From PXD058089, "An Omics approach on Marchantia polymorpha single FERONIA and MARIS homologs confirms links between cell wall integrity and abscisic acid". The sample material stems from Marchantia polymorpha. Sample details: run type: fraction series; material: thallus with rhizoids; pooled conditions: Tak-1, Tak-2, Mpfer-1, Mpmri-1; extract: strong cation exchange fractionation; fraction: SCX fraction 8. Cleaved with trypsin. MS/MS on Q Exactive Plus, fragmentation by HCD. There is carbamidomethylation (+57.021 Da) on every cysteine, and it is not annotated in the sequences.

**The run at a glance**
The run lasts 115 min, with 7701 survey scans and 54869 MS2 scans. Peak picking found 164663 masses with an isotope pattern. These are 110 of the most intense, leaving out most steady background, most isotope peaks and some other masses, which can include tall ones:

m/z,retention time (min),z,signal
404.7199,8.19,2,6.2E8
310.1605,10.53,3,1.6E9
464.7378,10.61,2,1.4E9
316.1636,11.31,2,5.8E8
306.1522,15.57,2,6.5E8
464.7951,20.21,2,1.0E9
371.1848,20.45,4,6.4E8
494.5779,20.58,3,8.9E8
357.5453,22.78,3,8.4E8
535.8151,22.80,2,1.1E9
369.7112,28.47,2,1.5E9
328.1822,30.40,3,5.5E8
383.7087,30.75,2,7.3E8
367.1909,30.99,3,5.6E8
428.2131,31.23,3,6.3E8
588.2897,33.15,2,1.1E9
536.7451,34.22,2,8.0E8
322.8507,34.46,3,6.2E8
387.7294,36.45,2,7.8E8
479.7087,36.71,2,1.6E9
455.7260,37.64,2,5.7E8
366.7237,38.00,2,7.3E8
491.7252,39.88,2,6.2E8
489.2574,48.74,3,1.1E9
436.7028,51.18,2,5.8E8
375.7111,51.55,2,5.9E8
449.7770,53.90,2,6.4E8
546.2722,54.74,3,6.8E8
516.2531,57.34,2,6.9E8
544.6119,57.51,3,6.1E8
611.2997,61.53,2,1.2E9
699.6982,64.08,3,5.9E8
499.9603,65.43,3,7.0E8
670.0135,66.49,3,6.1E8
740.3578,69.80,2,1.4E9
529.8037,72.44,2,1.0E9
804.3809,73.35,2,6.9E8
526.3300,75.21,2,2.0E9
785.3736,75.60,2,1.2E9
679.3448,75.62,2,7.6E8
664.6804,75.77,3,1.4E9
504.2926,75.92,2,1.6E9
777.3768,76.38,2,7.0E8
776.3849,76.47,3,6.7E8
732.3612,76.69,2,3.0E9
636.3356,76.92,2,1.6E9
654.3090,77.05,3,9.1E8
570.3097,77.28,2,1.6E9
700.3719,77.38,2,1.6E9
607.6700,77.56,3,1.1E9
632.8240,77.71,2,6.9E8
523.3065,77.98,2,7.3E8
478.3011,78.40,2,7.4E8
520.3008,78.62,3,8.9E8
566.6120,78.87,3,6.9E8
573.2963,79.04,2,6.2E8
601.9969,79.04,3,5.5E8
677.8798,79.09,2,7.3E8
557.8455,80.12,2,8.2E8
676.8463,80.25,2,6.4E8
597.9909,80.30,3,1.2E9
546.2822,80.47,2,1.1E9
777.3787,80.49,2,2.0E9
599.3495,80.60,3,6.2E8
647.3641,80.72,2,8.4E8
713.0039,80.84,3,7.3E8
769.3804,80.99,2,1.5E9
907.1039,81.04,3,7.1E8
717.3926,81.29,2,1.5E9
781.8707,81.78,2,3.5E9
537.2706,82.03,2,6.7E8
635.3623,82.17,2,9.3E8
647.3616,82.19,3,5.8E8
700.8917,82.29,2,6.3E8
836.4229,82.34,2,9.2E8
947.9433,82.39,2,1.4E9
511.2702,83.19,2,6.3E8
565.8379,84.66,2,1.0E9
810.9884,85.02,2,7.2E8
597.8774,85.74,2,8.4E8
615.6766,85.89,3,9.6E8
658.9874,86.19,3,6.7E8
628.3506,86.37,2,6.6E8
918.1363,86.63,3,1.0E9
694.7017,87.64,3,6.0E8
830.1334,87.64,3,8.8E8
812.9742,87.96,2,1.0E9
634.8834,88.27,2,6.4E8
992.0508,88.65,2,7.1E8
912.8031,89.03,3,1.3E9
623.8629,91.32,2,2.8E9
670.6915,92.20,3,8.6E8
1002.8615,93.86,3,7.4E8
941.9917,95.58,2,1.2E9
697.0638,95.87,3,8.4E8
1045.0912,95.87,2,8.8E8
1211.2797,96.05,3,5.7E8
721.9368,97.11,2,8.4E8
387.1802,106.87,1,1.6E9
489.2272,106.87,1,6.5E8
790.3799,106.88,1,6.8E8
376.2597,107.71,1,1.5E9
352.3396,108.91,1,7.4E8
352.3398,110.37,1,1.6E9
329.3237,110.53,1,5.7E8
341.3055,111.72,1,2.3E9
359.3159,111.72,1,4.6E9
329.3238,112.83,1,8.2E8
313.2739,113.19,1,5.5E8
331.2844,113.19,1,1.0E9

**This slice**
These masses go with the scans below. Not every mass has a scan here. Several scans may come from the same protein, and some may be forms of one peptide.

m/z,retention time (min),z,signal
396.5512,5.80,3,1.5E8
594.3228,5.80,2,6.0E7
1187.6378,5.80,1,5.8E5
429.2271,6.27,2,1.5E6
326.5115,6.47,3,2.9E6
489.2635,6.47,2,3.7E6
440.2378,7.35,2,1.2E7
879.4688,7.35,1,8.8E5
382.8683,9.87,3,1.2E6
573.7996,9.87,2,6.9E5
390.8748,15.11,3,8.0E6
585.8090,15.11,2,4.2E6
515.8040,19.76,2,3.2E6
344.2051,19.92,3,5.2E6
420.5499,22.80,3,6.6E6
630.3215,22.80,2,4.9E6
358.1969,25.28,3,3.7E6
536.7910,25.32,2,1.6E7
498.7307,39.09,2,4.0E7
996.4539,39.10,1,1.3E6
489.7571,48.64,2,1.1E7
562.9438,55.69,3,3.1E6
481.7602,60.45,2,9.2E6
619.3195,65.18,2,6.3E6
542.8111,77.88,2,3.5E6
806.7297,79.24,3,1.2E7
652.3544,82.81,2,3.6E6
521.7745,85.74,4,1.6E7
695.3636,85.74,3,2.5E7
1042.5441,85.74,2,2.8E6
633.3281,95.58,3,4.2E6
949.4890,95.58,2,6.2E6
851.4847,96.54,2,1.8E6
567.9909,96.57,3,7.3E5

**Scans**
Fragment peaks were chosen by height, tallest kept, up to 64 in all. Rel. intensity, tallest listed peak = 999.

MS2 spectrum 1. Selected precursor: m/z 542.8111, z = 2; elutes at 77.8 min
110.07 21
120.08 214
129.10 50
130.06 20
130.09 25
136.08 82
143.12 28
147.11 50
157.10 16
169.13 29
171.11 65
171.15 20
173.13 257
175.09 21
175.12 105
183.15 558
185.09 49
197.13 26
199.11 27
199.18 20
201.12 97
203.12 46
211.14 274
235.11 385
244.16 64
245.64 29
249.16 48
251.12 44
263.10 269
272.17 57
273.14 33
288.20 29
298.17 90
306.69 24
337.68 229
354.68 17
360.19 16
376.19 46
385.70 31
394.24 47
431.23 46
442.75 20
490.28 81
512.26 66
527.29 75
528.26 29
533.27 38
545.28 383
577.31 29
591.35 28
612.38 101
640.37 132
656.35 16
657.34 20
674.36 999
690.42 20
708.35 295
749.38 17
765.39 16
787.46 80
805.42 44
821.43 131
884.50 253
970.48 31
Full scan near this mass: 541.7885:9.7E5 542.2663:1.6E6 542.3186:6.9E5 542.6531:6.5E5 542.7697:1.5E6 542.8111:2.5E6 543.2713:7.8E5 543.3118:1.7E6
Suggested sequence: SLPIPSPAFR, 99%
Matched peaks: imm(F) = 120.08, a2 = 173.13, y1 = 175.12, b2 = 201.12, b3 = 298.17, y6^2 = 337.68, y8^2 = 442.75, y4 = 490.28, y5 = 577.31, y6-H2O = 656.35, y6 = 674.36, y8 = 884.50
Likely also present: DFIYPCLR (2+, m/z 542.27): b2 = 263.10, y2 = 288.20, b3 = 376.19, y4 = 545.28, y5 = 708.35, y6 = 821.43

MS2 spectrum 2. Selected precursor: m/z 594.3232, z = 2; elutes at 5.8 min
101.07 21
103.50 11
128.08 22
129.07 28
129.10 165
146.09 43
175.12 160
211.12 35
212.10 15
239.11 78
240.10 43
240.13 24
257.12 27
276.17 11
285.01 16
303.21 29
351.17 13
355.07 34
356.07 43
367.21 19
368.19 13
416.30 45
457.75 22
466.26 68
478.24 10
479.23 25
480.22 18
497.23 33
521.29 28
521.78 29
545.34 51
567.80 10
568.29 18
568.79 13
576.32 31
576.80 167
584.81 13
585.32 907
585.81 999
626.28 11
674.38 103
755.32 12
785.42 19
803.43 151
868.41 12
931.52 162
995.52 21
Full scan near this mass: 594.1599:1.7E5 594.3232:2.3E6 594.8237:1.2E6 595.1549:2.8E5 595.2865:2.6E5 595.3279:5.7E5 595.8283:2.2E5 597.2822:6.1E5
Suggested sequence: QQKEEELKR, 99%
Matched peaks: a1 = 101.07, y1 = 175.12, b2-H2O = 239.11, b2-NH3 = 240.10, b2 = 257.12, y2 = 303.21, b3-H2O = 367.21, b3-NH3 = 368.19, y3 = 416.30, y7-NH3^2 = 457.75, y7^2 = 466.26, b4-NH3 = 497.23, y8-H2O^2 = 521.29, y8-NH3^2 = 521.78, y4 = 545.34, p-H2O^2 = 585.32, p-NH3^2 = 585.81, b5-NH3 = 626.28, y5 = 674.38, b6-NH3 = 755.32, y6 = 803.43, b7-NH3 = 868.41, y7 = 931.52, b8-H2O = 995.52

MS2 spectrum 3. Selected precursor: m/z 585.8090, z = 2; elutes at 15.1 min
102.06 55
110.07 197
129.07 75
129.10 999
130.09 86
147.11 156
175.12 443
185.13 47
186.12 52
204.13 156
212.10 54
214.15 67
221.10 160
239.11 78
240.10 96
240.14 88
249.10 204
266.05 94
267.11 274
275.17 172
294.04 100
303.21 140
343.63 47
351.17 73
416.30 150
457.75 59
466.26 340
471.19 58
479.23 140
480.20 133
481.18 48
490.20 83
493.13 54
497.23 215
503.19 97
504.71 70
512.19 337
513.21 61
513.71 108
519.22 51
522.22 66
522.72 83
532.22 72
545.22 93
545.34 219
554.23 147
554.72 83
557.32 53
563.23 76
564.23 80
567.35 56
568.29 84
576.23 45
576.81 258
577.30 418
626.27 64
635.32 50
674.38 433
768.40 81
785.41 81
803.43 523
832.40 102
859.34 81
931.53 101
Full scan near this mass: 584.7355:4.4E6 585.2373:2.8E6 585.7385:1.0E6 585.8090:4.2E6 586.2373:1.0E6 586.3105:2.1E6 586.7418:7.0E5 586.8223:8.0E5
Compared with scan 2, this peptide measures about 17.03 Da lighter. Shared peaks include that scan's y1, y2, y3, y4, y5, y6, y7 and y7^2. Moved by the same mass: scan 2's b2 to 240.10.
Suggested sequence: (-17.03)-QQKEEELKR, 99%
Matched peaks: imm(E) = 102.06, y1 = 175.12, a2 = 212.10, b2 = 240.10, y2 = 303.21, b3-NH3 = 351.17, y3 = 416.30, y7-NH3^2 = 457.75, y7^2 = 466.26, b4-H2O = 479.23, b4 = 497.23, y4 = 545.34, p-H2O^2 = 576.81, p-NH3^2 = 577.30, b5 = 626.27, y5 = 674.38, y6-H2O = 785.41, y6 = 803.43, y7 = 931.53

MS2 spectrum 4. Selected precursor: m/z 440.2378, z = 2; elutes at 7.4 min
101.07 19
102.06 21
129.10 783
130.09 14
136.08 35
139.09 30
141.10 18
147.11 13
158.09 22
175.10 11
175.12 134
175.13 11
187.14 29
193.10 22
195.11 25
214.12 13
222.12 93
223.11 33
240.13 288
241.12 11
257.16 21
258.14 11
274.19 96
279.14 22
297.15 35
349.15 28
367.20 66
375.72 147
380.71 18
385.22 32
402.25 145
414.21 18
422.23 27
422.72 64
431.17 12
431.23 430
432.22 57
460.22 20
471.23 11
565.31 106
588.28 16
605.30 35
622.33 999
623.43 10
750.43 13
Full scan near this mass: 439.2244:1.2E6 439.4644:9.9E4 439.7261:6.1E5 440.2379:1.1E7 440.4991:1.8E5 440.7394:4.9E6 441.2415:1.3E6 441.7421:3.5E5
Suggested sequence: EKGYQVR, 99%
Matched peaks: imm(Q) = 101.07, a1 = 102.06, imm(Y) = 136.08, y1-NH3 = 158.09, y1 = 175.12, b2-H2O = 240.13, b2-NH3 = 241.12, y2-NH3 = 257.16, b2 = 258.14, y2 = 274.19, b3-H2O = 297.15, internal GYQ = 349.15, y6-NH3^2 = 367.20, y6^2 = 375.72, y3-NH3 = 385.22, y3 = 402.25, p-H2O^2 = 431.23, b4-H2O = 460.22, y4 = 565.31, b5-H2O = 588.28, y5-NH3 = 605.30, y5 = 622.33

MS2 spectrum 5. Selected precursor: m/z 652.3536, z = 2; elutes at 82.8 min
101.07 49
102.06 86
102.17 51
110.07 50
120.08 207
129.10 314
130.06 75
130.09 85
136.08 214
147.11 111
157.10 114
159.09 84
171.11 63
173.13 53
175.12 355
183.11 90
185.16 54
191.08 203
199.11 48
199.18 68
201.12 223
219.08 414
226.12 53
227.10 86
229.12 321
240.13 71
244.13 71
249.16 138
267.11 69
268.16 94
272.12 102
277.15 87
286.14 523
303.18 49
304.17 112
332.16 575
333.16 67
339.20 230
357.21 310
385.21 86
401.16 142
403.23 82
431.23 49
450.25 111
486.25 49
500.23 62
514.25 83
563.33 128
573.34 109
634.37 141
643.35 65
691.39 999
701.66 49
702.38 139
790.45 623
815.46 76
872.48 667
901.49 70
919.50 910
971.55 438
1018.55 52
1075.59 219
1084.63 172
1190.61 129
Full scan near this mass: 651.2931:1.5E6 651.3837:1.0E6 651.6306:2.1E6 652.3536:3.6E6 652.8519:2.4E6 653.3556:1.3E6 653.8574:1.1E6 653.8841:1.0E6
Suggested sequence: M(+15.99)ALVGLEAVIDR at M+1, 90%
Matched peaks: imm(E) = 102.06, y1 = 175.12, a2 = 191.08, b2 = 219.08, b3-CH4SO = 268.16, a3 = 304.17, b3 = 332.16, y3 = 403.23, b4 = 431.23, y5 = 573.34, y6 = 702.38, y7 = 815.46, y8 = 872.48, y9 = 971.55, y10 = 1084.63

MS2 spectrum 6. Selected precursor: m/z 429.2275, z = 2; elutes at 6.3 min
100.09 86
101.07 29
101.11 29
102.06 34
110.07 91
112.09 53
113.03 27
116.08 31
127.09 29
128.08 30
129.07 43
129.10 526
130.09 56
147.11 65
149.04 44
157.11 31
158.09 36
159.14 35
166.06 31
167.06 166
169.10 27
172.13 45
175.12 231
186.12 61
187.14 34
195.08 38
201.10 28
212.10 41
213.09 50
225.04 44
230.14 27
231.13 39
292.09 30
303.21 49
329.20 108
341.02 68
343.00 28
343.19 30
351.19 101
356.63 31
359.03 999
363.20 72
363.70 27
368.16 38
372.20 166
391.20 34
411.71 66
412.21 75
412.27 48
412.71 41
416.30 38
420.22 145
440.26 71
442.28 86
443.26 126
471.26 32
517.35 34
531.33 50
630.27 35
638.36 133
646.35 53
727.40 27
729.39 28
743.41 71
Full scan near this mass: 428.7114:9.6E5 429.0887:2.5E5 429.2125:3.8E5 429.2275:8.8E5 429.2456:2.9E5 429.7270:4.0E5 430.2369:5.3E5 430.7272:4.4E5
Suggested sequence: unidentified

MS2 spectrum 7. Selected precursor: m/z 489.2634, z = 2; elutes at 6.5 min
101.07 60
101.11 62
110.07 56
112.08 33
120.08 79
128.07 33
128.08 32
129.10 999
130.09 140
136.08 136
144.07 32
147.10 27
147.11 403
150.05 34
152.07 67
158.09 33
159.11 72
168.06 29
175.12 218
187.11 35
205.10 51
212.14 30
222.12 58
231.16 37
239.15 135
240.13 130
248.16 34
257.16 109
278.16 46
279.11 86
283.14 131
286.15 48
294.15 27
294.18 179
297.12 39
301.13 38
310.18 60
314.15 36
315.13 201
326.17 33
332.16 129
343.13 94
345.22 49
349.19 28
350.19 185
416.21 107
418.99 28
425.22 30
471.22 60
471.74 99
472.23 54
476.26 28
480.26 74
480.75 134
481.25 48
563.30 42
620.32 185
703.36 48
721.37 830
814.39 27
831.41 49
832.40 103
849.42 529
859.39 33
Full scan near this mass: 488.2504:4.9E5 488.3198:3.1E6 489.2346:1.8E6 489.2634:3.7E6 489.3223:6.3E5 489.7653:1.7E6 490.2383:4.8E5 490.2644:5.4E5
Suggested sequence: KQTGSMAVR, 99%
Matched peaks: imm(Q) = 101.07, a1 = 101.11, y1-NH3 = 158.09, y1 = 175.12, b2-H2O = 239.15, b2-NH3 = 240.13, b2 = 257.16, y3 = 345.22, y8-H2O^2 = 416.21, y8^2 = 425.22, y4 = 476.26, p-H2O^2 = 480.26, p-NH3^2 = 480.75, y5 = 563.30, y6 = 620.32, y7-H2O = 703.36, y7 = 721.37, y8-H2O = 831.41, y8-NH3 = 832.40, y8 = 849.42

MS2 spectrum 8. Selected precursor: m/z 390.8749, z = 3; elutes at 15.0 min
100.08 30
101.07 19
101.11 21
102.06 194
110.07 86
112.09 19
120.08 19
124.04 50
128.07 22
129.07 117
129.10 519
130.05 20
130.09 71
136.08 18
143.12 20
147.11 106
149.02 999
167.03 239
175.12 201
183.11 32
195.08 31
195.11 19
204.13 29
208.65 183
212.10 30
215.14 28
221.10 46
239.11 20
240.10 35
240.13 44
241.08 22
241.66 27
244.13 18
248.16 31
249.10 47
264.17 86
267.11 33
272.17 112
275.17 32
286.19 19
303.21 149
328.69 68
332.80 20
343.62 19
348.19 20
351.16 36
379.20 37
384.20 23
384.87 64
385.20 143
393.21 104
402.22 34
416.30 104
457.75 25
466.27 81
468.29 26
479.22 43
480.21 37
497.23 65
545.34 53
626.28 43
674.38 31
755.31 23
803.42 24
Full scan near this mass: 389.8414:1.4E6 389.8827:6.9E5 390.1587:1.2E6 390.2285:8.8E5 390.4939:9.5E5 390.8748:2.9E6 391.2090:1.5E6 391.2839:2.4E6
Same neutral mass as scan 3, in a different charge state and at about the same time. Recurring here: that scan's b5, y1, y2, y3, y4, y5, y6 and y7^2.
Suggested sequence: (-17.03)-QQKEEELKR, 99%
Matched peaks: imm(Q) = 101.07, imm(K) = 101.11, imm(E) = 102.06, imm(R-NH3) = 112.09, y1 = 175.12, y3^2 = 208.65, a2 = 212.10, b2 = 240.10, y4-H2O^2 = 264.17, y2-NH3 = 286.19, y2 = 303.21, y5-H2O^2 = 328.69, b3-NH3 = 351.16, p-H2O^3 = 384.87, p-NH3^3 = 385.20, y6-H2O^2 = 393.21, y6^2 = 402.22, y3 = 416.30, y7-NH3^2 = 457.75, y7^2 = 466.27, b4-H2O = 479.22, b4-NH3 = 480.21, b4 = 497.23, y4 = 545.34, b5 = 626.28, y5 = 674.38, b6 = 755.31, y6 = 803.42

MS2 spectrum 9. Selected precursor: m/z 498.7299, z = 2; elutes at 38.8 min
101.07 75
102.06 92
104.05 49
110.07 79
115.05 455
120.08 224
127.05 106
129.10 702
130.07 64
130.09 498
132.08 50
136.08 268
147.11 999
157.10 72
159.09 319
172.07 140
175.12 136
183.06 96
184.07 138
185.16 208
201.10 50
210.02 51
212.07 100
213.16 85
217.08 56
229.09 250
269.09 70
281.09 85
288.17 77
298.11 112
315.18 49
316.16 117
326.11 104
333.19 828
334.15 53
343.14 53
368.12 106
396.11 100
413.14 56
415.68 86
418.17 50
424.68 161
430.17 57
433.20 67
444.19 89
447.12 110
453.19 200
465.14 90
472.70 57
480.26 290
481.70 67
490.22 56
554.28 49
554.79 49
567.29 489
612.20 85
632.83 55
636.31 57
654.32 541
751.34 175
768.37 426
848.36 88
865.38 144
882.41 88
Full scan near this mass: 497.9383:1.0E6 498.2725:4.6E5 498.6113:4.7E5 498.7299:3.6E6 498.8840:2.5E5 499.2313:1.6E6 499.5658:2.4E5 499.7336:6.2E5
Suggested sequence: GGNNSSFWK, 99%
Matched peaks: b2 = 115.05, imm(F) = 120.08, y1-H2O = 129.10, y1-NH3 = 130.09, y1 = 147.11, imm(W) = 159.09, internal GN = 172.07, a3 = 201.10, b3-NH3 = 212.07, b3 = 229.09, y2-H2O = 315.18, y2-NH3 = 316.16, b4-NH3 = 326.11, y2 = 333.19, internal FW = 334.15, b4 = 343.14, b5-NH3 = 413.14, b5 = 430.17, y7-NH3^2 = 433.20, y3 = 480.26, p-NH3^2 = 490.22, y4 = 567.29, y5-H2O = 636.31, y5 = 654.32, y6-NH3 = 751.34, y6 = 768.37, y7-NH3 = 865.38, y7 = 882.41

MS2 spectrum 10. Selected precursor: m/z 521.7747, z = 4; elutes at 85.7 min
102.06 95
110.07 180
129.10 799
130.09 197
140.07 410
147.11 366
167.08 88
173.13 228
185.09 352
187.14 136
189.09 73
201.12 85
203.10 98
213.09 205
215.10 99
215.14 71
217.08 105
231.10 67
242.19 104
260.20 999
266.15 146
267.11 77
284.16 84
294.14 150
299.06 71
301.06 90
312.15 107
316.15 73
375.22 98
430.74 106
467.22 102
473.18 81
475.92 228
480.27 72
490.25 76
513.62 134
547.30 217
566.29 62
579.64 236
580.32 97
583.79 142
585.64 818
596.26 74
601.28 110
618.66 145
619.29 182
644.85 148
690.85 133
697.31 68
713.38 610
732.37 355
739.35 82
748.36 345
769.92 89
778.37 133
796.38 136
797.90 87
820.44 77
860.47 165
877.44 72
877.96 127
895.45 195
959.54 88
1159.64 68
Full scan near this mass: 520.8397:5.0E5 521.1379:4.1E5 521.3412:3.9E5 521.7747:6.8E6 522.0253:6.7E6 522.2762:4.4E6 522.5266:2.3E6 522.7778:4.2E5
Suggested sequence: ETVDTIHETVVKLEDDLK, 99%
Matched peaks: a1 = 102.06, imm(H) = 110.07, y1-H2O = 129.10, y1-NH3 = 130.09, y1 = 147.11, internal TV-CO = 173.13, internal TI-CO = 187.14, internal DT-CO = 189.09, internal TV = 201.12, a2 = 203.10, b2-H2O = 213.09, internal VD = 215.10, internal TI = 215.14, internal DT = 217.08, b2 = 231.10, y2-H2O = 242.19, y2 = 260.20, internal HE = 267.11, b3-H2O = 312.15, internal TVD = 316.15, y3 = 375.22, y7^2 = 430.74, internal DTIH = 467.22, internal LEDD = 473.18, y12^3 = 475.92, y8^2 = 480.27, y4 = 490.25, y13^3 = 513.62, y14^3 = 547.30, y10^2 = 580.32, y15^3 = 585.64, y5-H2O = 601.28, y16^3 = 618.66, y5 = 619.29, y11^2 = 644.85, y12^2 = 713.38, y6 = 732.37, y13^2 = 769.92, b7-H2O = 778.37, b7 = 796.38, y14^2 = 820.44, y7 = 860.47, y15^2 = 877.96, y8 = 959.54, y10 = 1159.64

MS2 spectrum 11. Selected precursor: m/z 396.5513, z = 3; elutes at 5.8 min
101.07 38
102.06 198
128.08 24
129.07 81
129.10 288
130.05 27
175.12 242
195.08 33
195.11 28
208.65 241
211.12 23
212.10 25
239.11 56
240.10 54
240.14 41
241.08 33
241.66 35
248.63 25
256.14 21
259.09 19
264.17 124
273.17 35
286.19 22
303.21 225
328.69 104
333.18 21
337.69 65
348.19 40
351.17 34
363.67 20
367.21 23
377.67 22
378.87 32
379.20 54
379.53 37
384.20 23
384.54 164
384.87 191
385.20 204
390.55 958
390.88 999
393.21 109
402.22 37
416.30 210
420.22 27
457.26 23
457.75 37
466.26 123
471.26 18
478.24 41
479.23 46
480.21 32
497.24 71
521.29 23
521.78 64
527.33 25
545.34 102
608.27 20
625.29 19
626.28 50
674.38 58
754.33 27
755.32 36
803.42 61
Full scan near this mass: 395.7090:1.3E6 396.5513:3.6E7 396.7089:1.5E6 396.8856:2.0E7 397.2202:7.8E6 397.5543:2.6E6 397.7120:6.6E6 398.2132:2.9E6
The same neutral mass as scan 2, at another charge and at about the same time. The peaks in common include scan 2's y1, y2, y3, y4, y5, y6 and y7^2.
Suggested sequence: QQKEEELKR, 99%
Matched peaks: a1 = 101.07, imm(E) = 102.06, y1 = 175.12, y3^2 = 208.65, b2-H2O = 239.11, b2-NH3 = 240.10, internal EE-H2O = 241.08, b4-H2O^2 = 248.63, internal EE = 259.09, y4-H2O^2 = 264.17, y4^2 = 273.17, y2-NH3 = 286.19, y2 = 303.21, y5-H2O^2 = 328.69, y5^2 = 337.69, b3-H2O = 367.21, b6-H2O^2 = 377.67, p-H2O^3 = 390.55, p-NH3^3 = 390.88, y6-H2O^2 = 393.21, y6^2 = 402.22, y3 = 416.30, y7-H2O^2 = 457.26, y7-NH3^2 = 457.75, y7^2 = 466.26, b4-NH3 = 497.24, y8-H2O^2 = 521.29, y8-NH3^2 = 521.78, y4-H2O = 527.33, y4 = 545.34, b5-H2O = 625.29, b5-NH3 = 626.28, y5 = 674.38, b6-H2O = 754.33, b6-NH3 = 755.32, y6 = 803.42

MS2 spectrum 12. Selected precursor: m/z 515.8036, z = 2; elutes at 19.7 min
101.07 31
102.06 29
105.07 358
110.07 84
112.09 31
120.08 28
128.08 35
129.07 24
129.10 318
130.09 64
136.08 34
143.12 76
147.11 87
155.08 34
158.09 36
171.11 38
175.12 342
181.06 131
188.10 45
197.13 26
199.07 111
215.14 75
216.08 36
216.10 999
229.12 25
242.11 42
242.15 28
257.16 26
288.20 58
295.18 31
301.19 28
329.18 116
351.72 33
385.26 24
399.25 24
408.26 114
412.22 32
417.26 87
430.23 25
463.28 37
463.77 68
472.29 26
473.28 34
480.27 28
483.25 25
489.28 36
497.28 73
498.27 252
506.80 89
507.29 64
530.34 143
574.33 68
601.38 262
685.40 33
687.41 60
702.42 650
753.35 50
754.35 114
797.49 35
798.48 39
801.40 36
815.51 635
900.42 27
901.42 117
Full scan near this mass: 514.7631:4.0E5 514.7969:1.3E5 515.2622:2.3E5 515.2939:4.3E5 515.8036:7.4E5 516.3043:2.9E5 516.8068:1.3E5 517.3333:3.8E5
Suggested sequence: SQLTAINRK, 99%
Matched peaks: imm(Q) = 101.07, imm(R-NH3) = 112.09, y1-H2O = 129.10, y1-NH3 = 130.09, y1 = 147.11, a2 = 188.10, internal LT-H2O = 197.13, b2-NH3 = 199.07, internal LT = 215.14, b2 = 216.10, internal QL = 242.15, y4-NH3^2 = 257.16, a3 = 301.19, b3 = 329.18, y6^2 = 351.72, y7-H2O^2 = 399.25, y7^2 = 408.26, b4-H2O = 412.22, y3 = 417.26, b4 = 430.23, y8-H2O^2 = 463.28, y8-NH3^2 = 463.77, y8^2 = 472.29, b5-H2O = 483.25, p-NH3^2 = 507.29, y4 = 530.34, y5 = 601.38, y6-NH3 = 685.40, y6 = 702.42, y7-H2O = 797.49, y7-NH3 = 798.48, y7 = 815.51

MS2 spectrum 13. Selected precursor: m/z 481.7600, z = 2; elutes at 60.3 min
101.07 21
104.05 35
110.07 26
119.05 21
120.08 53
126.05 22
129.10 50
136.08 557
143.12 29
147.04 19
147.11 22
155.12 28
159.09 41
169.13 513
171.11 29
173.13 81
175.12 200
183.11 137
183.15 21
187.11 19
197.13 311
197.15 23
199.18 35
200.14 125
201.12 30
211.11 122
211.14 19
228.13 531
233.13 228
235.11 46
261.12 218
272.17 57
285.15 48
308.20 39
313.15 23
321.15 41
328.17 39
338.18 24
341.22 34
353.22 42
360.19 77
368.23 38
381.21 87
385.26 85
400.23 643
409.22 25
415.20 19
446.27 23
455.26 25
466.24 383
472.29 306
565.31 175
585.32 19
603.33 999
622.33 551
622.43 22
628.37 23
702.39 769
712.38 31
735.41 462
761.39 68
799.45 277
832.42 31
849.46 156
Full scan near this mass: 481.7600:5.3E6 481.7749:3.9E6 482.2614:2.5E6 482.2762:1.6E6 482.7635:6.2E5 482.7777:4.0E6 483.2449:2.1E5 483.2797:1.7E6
Suggested sequence: YPVMSPLR, 99%
Matched peaks: imm(M) = 104.05, imm(Y) = 136.08, internal PV-CO = 169.13, y1 = 175.12, internal PL-CO = 183.15, internal PV = 197.13, internal PL = 211.14, y4-NH3^2 = 228.13, a2 = 233.13, b2 = 261.12, internal PVM = 328.17, b3 = 360.19, y3-NH3 = 368.23, y3 = 385.26, y7^2 = 400.23, internal PVMS = 415.20, y4-NH3 = 455.26, y4 = 472.29, y5 = 603.33, y6 = 702.39, y7 = 799.45

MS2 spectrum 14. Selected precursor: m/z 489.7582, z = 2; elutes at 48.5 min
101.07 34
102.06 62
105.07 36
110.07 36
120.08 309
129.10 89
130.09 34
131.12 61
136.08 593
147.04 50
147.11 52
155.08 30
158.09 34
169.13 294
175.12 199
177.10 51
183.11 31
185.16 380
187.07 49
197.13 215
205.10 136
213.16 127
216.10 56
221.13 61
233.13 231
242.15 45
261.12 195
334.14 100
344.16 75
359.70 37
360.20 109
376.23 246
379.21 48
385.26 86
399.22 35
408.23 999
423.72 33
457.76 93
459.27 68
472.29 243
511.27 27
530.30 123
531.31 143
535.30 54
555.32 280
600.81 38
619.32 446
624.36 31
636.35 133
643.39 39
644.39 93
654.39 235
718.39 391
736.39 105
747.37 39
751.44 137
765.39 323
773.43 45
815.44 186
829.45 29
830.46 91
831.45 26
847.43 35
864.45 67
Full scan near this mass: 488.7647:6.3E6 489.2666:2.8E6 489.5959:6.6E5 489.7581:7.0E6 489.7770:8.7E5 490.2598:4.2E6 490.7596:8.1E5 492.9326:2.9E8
Compared with scan 13, this peptide measures about 16.00 Da heavier. The peaks in common include scan 13's b2, y1, y3 and y4. Moved by the same mass, divided by the ion's charge: scan 13's y5 to 619.32, y6 to 718.39, y7 to 815.44, y7^2 to 408.23.
Suggested sequence: YPVM(+15.99)SPLR, 99%
Matched peaks: imm(Y) = 136.08, y1-NH3 = 158.09, internal PV-CO = 169.13, y1 = 175.12, internal PV = 197.13, a2 = 233.13, b2 = 261.12, internal PVM(+15.99) = 344.16, y6^2 = 359.70, y7-CH4SO^2 = 376.23, y3 = 385.26, y7-H2O^2 = 399.22, y7^2 = 408.23, p-CH4SO^2 = 457.76, y4 = 472.29, y5-CH4SO = 555.32, y5 = 619.32, y6-CH4SO = 654.39, y6 = 718.39, y7-CH4SO = 751.44, y7 = 815.44
Likely also present: FGEIAVGQR (2+, m/z 488.76): b2 = 205.10, b3 = 334.14, y3 = 360.20, y4 = 459.27, y5 = 530.30, y6 = 643.39, y8 = 829.45

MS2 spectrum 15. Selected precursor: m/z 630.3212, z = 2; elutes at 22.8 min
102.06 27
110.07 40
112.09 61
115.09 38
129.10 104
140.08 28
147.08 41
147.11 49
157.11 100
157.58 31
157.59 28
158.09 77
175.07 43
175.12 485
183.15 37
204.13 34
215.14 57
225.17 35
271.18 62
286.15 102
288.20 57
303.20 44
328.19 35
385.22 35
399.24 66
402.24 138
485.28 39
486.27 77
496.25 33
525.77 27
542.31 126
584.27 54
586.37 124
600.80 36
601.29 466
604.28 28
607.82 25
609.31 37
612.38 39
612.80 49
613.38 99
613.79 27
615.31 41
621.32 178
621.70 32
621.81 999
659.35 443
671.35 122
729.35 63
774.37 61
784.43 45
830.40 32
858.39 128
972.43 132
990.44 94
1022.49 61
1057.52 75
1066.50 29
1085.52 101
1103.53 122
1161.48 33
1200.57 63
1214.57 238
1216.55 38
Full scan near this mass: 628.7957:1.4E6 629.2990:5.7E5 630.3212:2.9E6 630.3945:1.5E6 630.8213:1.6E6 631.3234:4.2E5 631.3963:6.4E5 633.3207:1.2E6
Suggested sequence: RLSEDQENLR, 99%
Matched peaks: imm(E) = 102.06, imm(R-NH3) = 112.09, y1-H2O = 157.11, y1-NH3 = 158.09, y1 = 175.12, y2-NH3 = 271.18, y2 = 288.20, y3-NH3 = 385.22, y3 = 402.24, b4 = 486.27, b5-NH3 = 584.27, b5 = 601.29, p-H2O^2 = 621.32, p-NH3^2 = 621.81, y5 = 659.35, b6 = 729.35, y6 = 774.37, a7 = 830.40, b7 = 858.39, b8 = 972.43, y8 = 990.44, a9 = 1057.52, b9 = 1085.52, y9 = 1103.53

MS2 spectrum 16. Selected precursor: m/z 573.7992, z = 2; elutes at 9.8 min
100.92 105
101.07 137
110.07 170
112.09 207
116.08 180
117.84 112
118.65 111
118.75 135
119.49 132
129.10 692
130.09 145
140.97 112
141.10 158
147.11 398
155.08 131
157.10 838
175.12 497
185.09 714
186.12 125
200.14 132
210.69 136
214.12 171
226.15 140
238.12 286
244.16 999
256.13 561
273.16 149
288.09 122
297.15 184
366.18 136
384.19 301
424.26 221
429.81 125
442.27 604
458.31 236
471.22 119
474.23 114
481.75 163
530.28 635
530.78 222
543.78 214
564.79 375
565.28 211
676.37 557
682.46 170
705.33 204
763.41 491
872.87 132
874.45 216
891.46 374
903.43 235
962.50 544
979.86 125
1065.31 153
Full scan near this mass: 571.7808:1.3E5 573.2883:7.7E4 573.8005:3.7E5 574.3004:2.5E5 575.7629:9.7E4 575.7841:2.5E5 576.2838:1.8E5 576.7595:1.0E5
Suggested sequence: SPAQSPHPTPK, 99%
Matched peaks: imm(Q) = 101.07, imm(H) = 110.07, y1-H2O = 129.10, y1-NH3 = 130.09, y1 = 147.11, a2 = 157.10, b2 = 185.09, y2-H2O = 226.15, b3-H2O = 238.12, y2 = 244.16, b3 = 256.13, internal PAQ = 297.15, b4-H2O = 366.18, b4 = 384.19, y4-H2O = 424.26, y4 = 442.27, b5 = 471.22, y9^2 = 481.75, y10^2 = 530.28, p-H2O^2 = 564.79, p-NH3^2 = 565.28, y6 = 676.37, b7 = 705.33, y7 = 763.41, y8-NH3 = 874.45, y8 = 891.46, b9 = 903.43, y9 = 962.50

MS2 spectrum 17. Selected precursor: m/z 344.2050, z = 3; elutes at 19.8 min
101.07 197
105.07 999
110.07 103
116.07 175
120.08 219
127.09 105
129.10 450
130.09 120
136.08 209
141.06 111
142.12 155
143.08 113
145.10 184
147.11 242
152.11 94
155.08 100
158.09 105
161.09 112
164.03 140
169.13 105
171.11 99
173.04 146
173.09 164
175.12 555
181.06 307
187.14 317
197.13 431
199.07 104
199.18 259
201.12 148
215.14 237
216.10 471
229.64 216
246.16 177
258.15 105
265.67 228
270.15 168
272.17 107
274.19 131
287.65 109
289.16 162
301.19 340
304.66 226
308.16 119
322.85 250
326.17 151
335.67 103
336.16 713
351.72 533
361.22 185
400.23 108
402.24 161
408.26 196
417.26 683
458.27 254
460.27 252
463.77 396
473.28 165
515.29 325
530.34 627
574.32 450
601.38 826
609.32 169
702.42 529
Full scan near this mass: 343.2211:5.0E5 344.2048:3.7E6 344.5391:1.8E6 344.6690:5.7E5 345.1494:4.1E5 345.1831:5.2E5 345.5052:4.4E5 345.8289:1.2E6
The same neutral mass as scan 12, in a different charge state and at about the same time. Shared peaks include that scan's b2, y1, y3, y4, y5, y6, y6^2 and y7^2.
Suggested sequence: SQLTAINRK, 99%
Matched peaks: imm(Q) = 101.07, y1-H2O = 129.10, y1-NH3 = 130.09, y1 = 147.11, b2-NH3 = 199.07, b2 = 216.10, y4^2 = 265.67, y5^2 = 301.19, y6^2 = 351.72, y3-NH3 = 400.23, y7^2 = 408.26, y3 = 417.26, y8-NH3^2 = 463.77, y4 = 530.34, y5 = 601.38, y6 = 702.42

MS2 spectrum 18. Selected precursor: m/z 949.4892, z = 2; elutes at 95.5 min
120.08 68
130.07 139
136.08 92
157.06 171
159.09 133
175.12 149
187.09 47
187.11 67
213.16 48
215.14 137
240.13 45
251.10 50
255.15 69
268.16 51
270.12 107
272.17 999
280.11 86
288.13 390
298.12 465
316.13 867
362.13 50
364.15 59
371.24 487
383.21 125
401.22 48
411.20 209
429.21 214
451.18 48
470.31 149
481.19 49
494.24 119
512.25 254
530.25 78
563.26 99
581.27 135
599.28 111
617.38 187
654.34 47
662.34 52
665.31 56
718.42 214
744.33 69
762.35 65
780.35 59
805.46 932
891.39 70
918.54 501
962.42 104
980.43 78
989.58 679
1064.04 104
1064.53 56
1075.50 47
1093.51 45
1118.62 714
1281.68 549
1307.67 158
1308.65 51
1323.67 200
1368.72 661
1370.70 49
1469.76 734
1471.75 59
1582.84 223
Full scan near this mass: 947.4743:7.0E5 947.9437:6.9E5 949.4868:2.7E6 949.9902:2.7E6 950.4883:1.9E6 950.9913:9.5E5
Suggested sequence: EWLTSYEAISTFVVPR, 99%
Matched peaks: imm(F) = 120.08, imm(Y) = 136.08, imm(W) = 159.09, y1 = 175.12, internal LT = 215.14, internal SY = 251.10, y2-NH3 = 255.15, y2 = 272.17, a2 = 288.13, b2-H2O = 298.12, b2 = 316.13, internal YEA = 364.15, y3 = 371.24, a3 = 401.22, b3-H2O = 411.20, b3 = 429.21, internal SYEA = 451.18, y4 = 470.31, internal TSYE = 481.19, b4-H2O = 512.25, b5-H2O = 599.28, y5 = 617.38, y6 = 718.42, b6-H2O = 762.35, b6 = 780.35, y7 = 805.46, b7-H2O = 891.39, y8 = 918.54, b8-H2O = 962.42, b8 = 980.43, y9 = 989.58, b9-H2O = 1075.50, b9 = 1093.51, y10 = 1118.62, y11 = 1281.68, y12 = 1368.72, y13 = 1469.76, y14 = 1582.84

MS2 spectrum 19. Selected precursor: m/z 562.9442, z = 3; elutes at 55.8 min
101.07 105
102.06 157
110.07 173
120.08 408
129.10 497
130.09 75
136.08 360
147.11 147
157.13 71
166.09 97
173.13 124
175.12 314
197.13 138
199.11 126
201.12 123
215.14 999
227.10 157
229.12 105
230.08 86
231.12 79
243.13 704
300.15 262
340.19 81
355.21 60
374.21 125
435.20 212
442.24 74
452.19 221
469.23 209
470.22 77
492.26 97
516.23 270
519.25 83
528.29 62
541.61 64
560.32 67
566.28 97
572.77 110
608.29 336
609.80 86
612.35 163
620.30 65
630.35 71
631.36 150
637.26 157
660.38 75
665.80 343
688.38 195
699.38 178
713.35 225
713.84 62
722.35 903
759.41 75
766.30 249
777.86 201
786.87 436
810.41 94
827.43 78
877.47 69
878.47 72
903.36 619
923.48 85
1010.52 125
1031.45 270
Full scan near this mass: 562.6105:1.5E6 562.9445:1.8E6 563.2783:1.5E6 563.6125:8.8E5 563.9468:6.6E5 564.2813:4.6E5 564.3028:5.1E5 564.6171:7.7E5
Suggested sequence: PELEPFM(+15.99)QSGISHAK, 99%
Matched peaks: imm(Q) = 101.07, imm(E) = 102.06, imm(H) = 110.07, imm(F) = 120.08, y1-H2O = 129.10, y1-NH3 = 130.09, y1 = 147.11, a2 = 199.11, y2-NH3 = 201.12, b2 = 227.10, b3 = 340.19, y3 = 355.21, y4 = 442.24, b4 = 469.23, p-CH4SO^3 = 541.61, b5 = 566.28, y11^2 = 609.80, y6 = 612.35, y12-NH3^2 = 665.80, y7 = 699.38, b6 = 713.35, y13-NH3^2 = 722.35, y14-NH3^2 = 786.87, y8-NH3 = 810.41, y8 = 827.43
Likely also present: LELDAIKHESDMER (3+, m/z 562.61): y1 = 175.12, b2 = 243.13, y3 = 435.20, y5 = 637.26, y6 = 766.30, y7 = 903.36, y8 = 1031.45

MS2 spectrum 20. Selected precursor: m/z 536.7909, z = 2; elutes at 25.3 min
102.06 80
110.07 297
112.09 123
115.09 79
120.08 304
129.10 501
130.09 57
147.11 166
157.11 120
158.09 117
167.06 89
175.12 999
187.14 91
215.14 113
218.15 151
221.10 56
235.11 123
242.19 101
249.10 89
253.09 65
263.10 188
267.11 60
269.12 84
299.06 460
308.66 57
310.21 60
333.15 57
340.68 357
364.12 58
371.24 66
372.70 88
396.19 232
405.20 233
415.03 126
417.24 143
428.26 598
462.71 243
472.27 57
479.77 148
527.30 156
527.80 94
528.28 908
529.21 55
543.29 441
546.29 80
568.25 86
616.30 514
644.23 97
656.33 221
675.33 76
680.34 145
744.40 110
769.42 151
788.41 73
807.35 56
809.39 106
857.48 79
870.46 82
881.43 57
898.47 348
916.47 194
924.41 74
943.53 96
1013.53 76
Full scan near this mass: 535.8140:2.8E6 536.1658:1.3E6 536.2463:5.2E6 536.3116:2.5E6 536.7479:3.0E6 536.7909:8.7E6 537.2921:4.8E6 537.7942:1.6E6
Suggested sequence: RQIEELER, 99%
Matched peaks: imm(E) = 102.06, imm(R-NH3) = 112.09, y1-H2O = 157.11, y1-NH3 = 158.09, y1 = 175.12, y3 = 417.24, p-NH3^2 = 528.28, y4 = 546.29, b5 = 656.33, y5 = 675.33, b6 = 769.42, y6 = 788.41, a7 = 870.46, b7-NH3 = 881.43, b7 = 898.47, y7 = 916.47
Likely also present: FDEHDGPVR (2+, m/z 536.25): b2 = 263.10, y3 = 371.24, y4 = 428.26, y5 = 543.29, b5 = 644.23, y6 = 680.34, y7 = 809.39, y8 = 924.41

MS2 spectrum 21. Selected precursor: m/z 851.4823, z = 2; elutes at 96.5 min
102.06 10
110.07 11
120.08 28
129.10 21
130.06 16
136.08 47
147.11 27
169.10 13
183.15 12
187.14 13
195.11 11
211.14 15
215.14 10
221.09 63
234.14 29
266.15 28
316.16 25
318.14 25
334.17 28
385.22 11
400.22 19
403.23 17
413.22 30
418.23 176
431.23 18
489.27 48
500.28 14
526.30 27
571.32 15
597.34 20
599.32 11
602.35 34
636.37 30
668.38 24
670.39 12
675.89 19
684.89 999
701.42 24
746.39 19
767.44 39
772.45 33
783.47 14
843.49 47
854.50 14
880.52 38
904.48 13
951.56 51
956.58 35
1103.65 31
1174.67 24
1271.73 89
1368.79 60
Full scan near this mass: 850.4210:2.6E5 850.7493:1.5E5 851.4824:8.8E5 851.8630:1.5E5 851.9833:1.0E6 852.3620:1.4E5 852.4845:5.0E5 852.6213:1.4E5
Suggested sequence: YGLPPAFLAAVLAPSSK, 99%
Matched peaks: imm(F) = 120.08, y1-H2O = 129.10, imm(Y) = 136.08, y1 = 147.11, internal PA = 169.10, internal LP-CO = 183.15, internal PP = 195.11, internal LP = 211.14, b2 = 221.09, y2 = 234.14, internal PPA = 266.15, b3-H2O = 316.16, b3 = 334.17, y4-H2O = 400.22, a4 = 403.23, b4-H2O = 413.22, y4 = 418.23, b4 = 431.23, y5 = 489.27, internal PAFLA = 500.28, internal PPAFL = 526.30, a6 = 571.32, internal PPAFLA = 597.34, b6 = 599.32, y6 = 602.35, y13^2 = 636.37, y14-H2O^2 = 675.89, y14^2 = 684.89, y7 = 701.42, b7 = 746.39, y8 = 772.45, y9 = 843.49, y10 = 956.58, y11 = 1103.65, y12 = 1174.67, y13 = 1271.73, y14 = 1368.79

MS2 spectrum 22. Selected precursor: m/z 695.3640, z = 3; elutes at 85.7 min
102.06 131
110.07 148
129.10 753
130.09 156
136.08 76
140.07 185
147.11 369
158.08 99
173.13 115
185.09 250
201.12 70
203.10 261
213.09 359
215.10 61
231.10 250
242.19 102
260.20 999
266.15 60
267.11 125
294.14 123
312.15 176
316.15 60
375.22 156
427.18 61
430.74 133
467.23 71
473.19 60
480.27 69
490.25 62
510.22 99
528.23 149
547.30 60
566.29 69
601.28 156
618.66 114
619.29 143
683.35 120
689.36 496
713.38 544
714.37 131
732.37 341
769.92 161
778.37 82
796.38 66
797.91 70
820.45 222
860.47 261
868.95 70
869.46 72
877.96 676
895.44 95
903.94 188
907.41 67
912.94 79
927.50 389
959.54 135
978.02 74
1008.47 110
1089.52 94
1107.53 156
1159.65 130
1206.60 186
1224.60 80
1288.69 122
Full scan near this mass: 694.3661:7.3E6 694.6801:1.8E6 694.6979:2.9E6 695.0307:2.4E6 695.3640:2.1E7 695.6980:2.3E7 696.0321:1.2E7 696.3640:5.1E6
Same neutral mass as scan 10, at another charge and at about the same time. Recurring here: that scan's y8, y8^2, y10, y12^2, y13^2, y14^2, y15^2 and y16^3.
Suggested sequence: ETVDTIHETVVKLEDDLK, 99%
Matched peaks: a1 = 102.06, imm(H) = 110.07, y1-H2O = 129.10, y1-NH3 = 130.09, y1 = 147.11, internal TV-CO = 173.13, internal TV = 201.12, a2 = 203.10, b2-H2O = 213.09, internal VD = 215.10, b2 = 231.10, y2-H2O = 242.19, y2 = 260.20, internal HE = 267.11, b3-H2O = 312.15, internal TVD = 316.15, y3 = 375.22, b4-H2O = 427.18, y7^2 = 430.74, internal DTIH = 467.23, internal LEDD = 473.19, y8^2 = 480.27, y4 = 490.25, b5-H2O = 528.23, y5-H2O = 601.28, y16^3 = 618.66, y5 = 619.29, p-H2O^3 = 689.36, y12^2 = 713.38, y6 = 732.37, y13^2 = 769.92, b7-H2O = 778.37, b7 = 796.38, y14^2 = 820.45, y7 = 860.47, y15-H2O^2 = 868.95, y15^2 = 877.96, b16-H2O^2 = 903.94, b8-H2O = 907.41, b16^2 = 912.94, y16^2 = 927.50, y8 = 959.54, y17^2 = 978.02, b9-H2O = 1008.47, b10-H2O = 1107.53, y10 = 1159.65, b11-H2O = 1206.60, b11 = 1224.60, y11 = 1288.69

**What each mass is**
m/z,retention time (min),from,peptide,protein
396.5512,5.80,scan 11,QQKEEELKR,V-type proton ATPase subunit C (A0A176VX99)
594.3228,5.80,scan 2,QQKEEELKR,V-type proton ATPase subunit C (A0A176VX99)
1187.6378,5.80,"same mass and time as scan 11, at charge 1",QQKEEELKR,V-type proton ATPase subunit C (A0A176VX99)
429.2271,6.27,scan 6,unknown,-
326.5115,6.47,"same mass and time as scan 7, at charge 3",KQTGSMAVR,V-type proton ATPase subunit C (A0A176VX99)
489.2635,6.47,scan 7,KQTGSMAVR,V-type proton ATPase subunit C (A0A176VX99)
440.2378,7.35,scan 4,EKGYQVR,V-type proton ATPase subunit C (A0A176VX99)
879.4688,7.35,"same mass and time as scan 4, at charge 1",EKGYQVR,V-type proton ATPase subunit C (A0A176VX99)
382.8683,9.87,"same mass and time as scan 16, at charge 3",SPAQSPHPTPK,Cyclin (A0AAF6B4M1)
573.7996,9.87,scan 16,SPAQSPHPTPK,Cyclin (A0AAF6B4M1)
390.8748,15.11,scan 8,(-17.03)-QQKEEELKR,V-type proton ATPase subunit C (A0A176VX99)
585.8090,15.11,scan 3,(-17.03)-QQKEEELKR,V-type proton ATPase subunit C (A0A176VX99)
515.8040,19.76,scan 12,SQLTAINRK,V-type proton ATPase subunit C (A0A176VX99)
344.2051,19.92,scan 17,SQLTAINRK,V-type proton ATPase subunit C (A0A176VX99)
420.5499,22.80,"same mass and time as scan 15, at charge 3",RLSEDQENLR,V-type proton ATPase subunit C (A0A176VX99)
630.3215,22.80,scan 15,RLSEDQENLR,V-type proton ATPase subunit C (A0A176VX99)
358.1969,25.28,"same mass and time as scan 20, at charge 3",RQIEELER,V-type proton ATPase subunit C (A0A176VX99)
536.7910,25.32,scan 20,RQIEELER,V-type proton ATPase subunit C (A0A176VX99)
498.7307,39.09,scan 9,GGNNSSFWK,V-type proton ATPase subunit C (A0A176VX99)
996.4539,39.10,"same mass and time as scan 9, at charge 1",GGNNSSFWK,V-type proton ATPase subunit C (A0A176VX99)
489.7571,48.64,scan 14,YPVM(+15.99)SPLR,V-type proton ATPase subunit C (A0A176VX99)
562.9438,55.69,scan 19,PELEPFM(+15.99)QSGISHAK,Cyclin (A0AAF6B4M1)
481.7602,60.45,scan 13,YPVMSPLR,V-type proton ATPase subunit C (A0A176VX99)
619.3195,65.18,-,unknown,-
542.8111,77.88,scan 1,SLPIPSPAFR,Cyclin (A0AAF6B4M1)
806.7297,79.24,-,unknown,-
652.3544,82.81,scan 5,M(+15.99)ALVGLEAVIDR at M+1,a variant or close relative of Uncharacterized protein (A0A2R6WC40)
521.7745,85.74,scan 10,ETVDTIHETVVKLEDDLK,V-type proton ATPase subunit C (A0A176VX99)
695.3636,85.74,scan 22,ETVDTIHETVVKLEDDLK,V-type proton ATPase subunit C (A0A176VX99)
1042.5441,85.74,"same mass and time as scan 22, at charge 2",ETVDTIHETVVKLEDDLK,V-type proton ATPase subunit C (A0A176VX99)
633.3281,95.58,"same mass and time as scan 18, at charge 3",EWLTSYEAISTFVVPR,V-type proton ATPase subunit C (A0A176VX99)
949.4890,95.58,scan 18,EWLTSYEAISTFVVPR,V-type proton ATPase subunit C (A0A176VX99)
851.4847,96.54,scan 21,YGLPPAFLAAVLAPSSK,V-type proton ATPase subunit C (A0A176VX99)
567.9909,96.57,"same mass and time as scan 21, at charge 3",YGLPPAFLAAVLAPSSK,V-type proton ATPase subunit C (A0A176VX99)

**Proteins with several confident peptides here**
- Scans 1, 16 and 19: 3 peptides of Cyclin (Mp_3g25260, A0AAF6B4M1). These scans cover residues 2-16 and 226-246 of its 277 residues.
- Scans 2, 3, 4, 7, 8, 9, 10, 11, 12, 13, 14, 15, 17, 18, 20, 21 and 22: 11 peptides of V-type proton ATPase subunit C (AXG93_523s1180, A0A176VX99). These scans cover residues 75-82, 112-137, 148-164, 195-210, 242-248, 258-275, 309-325 and 341-349 of its 446 residues.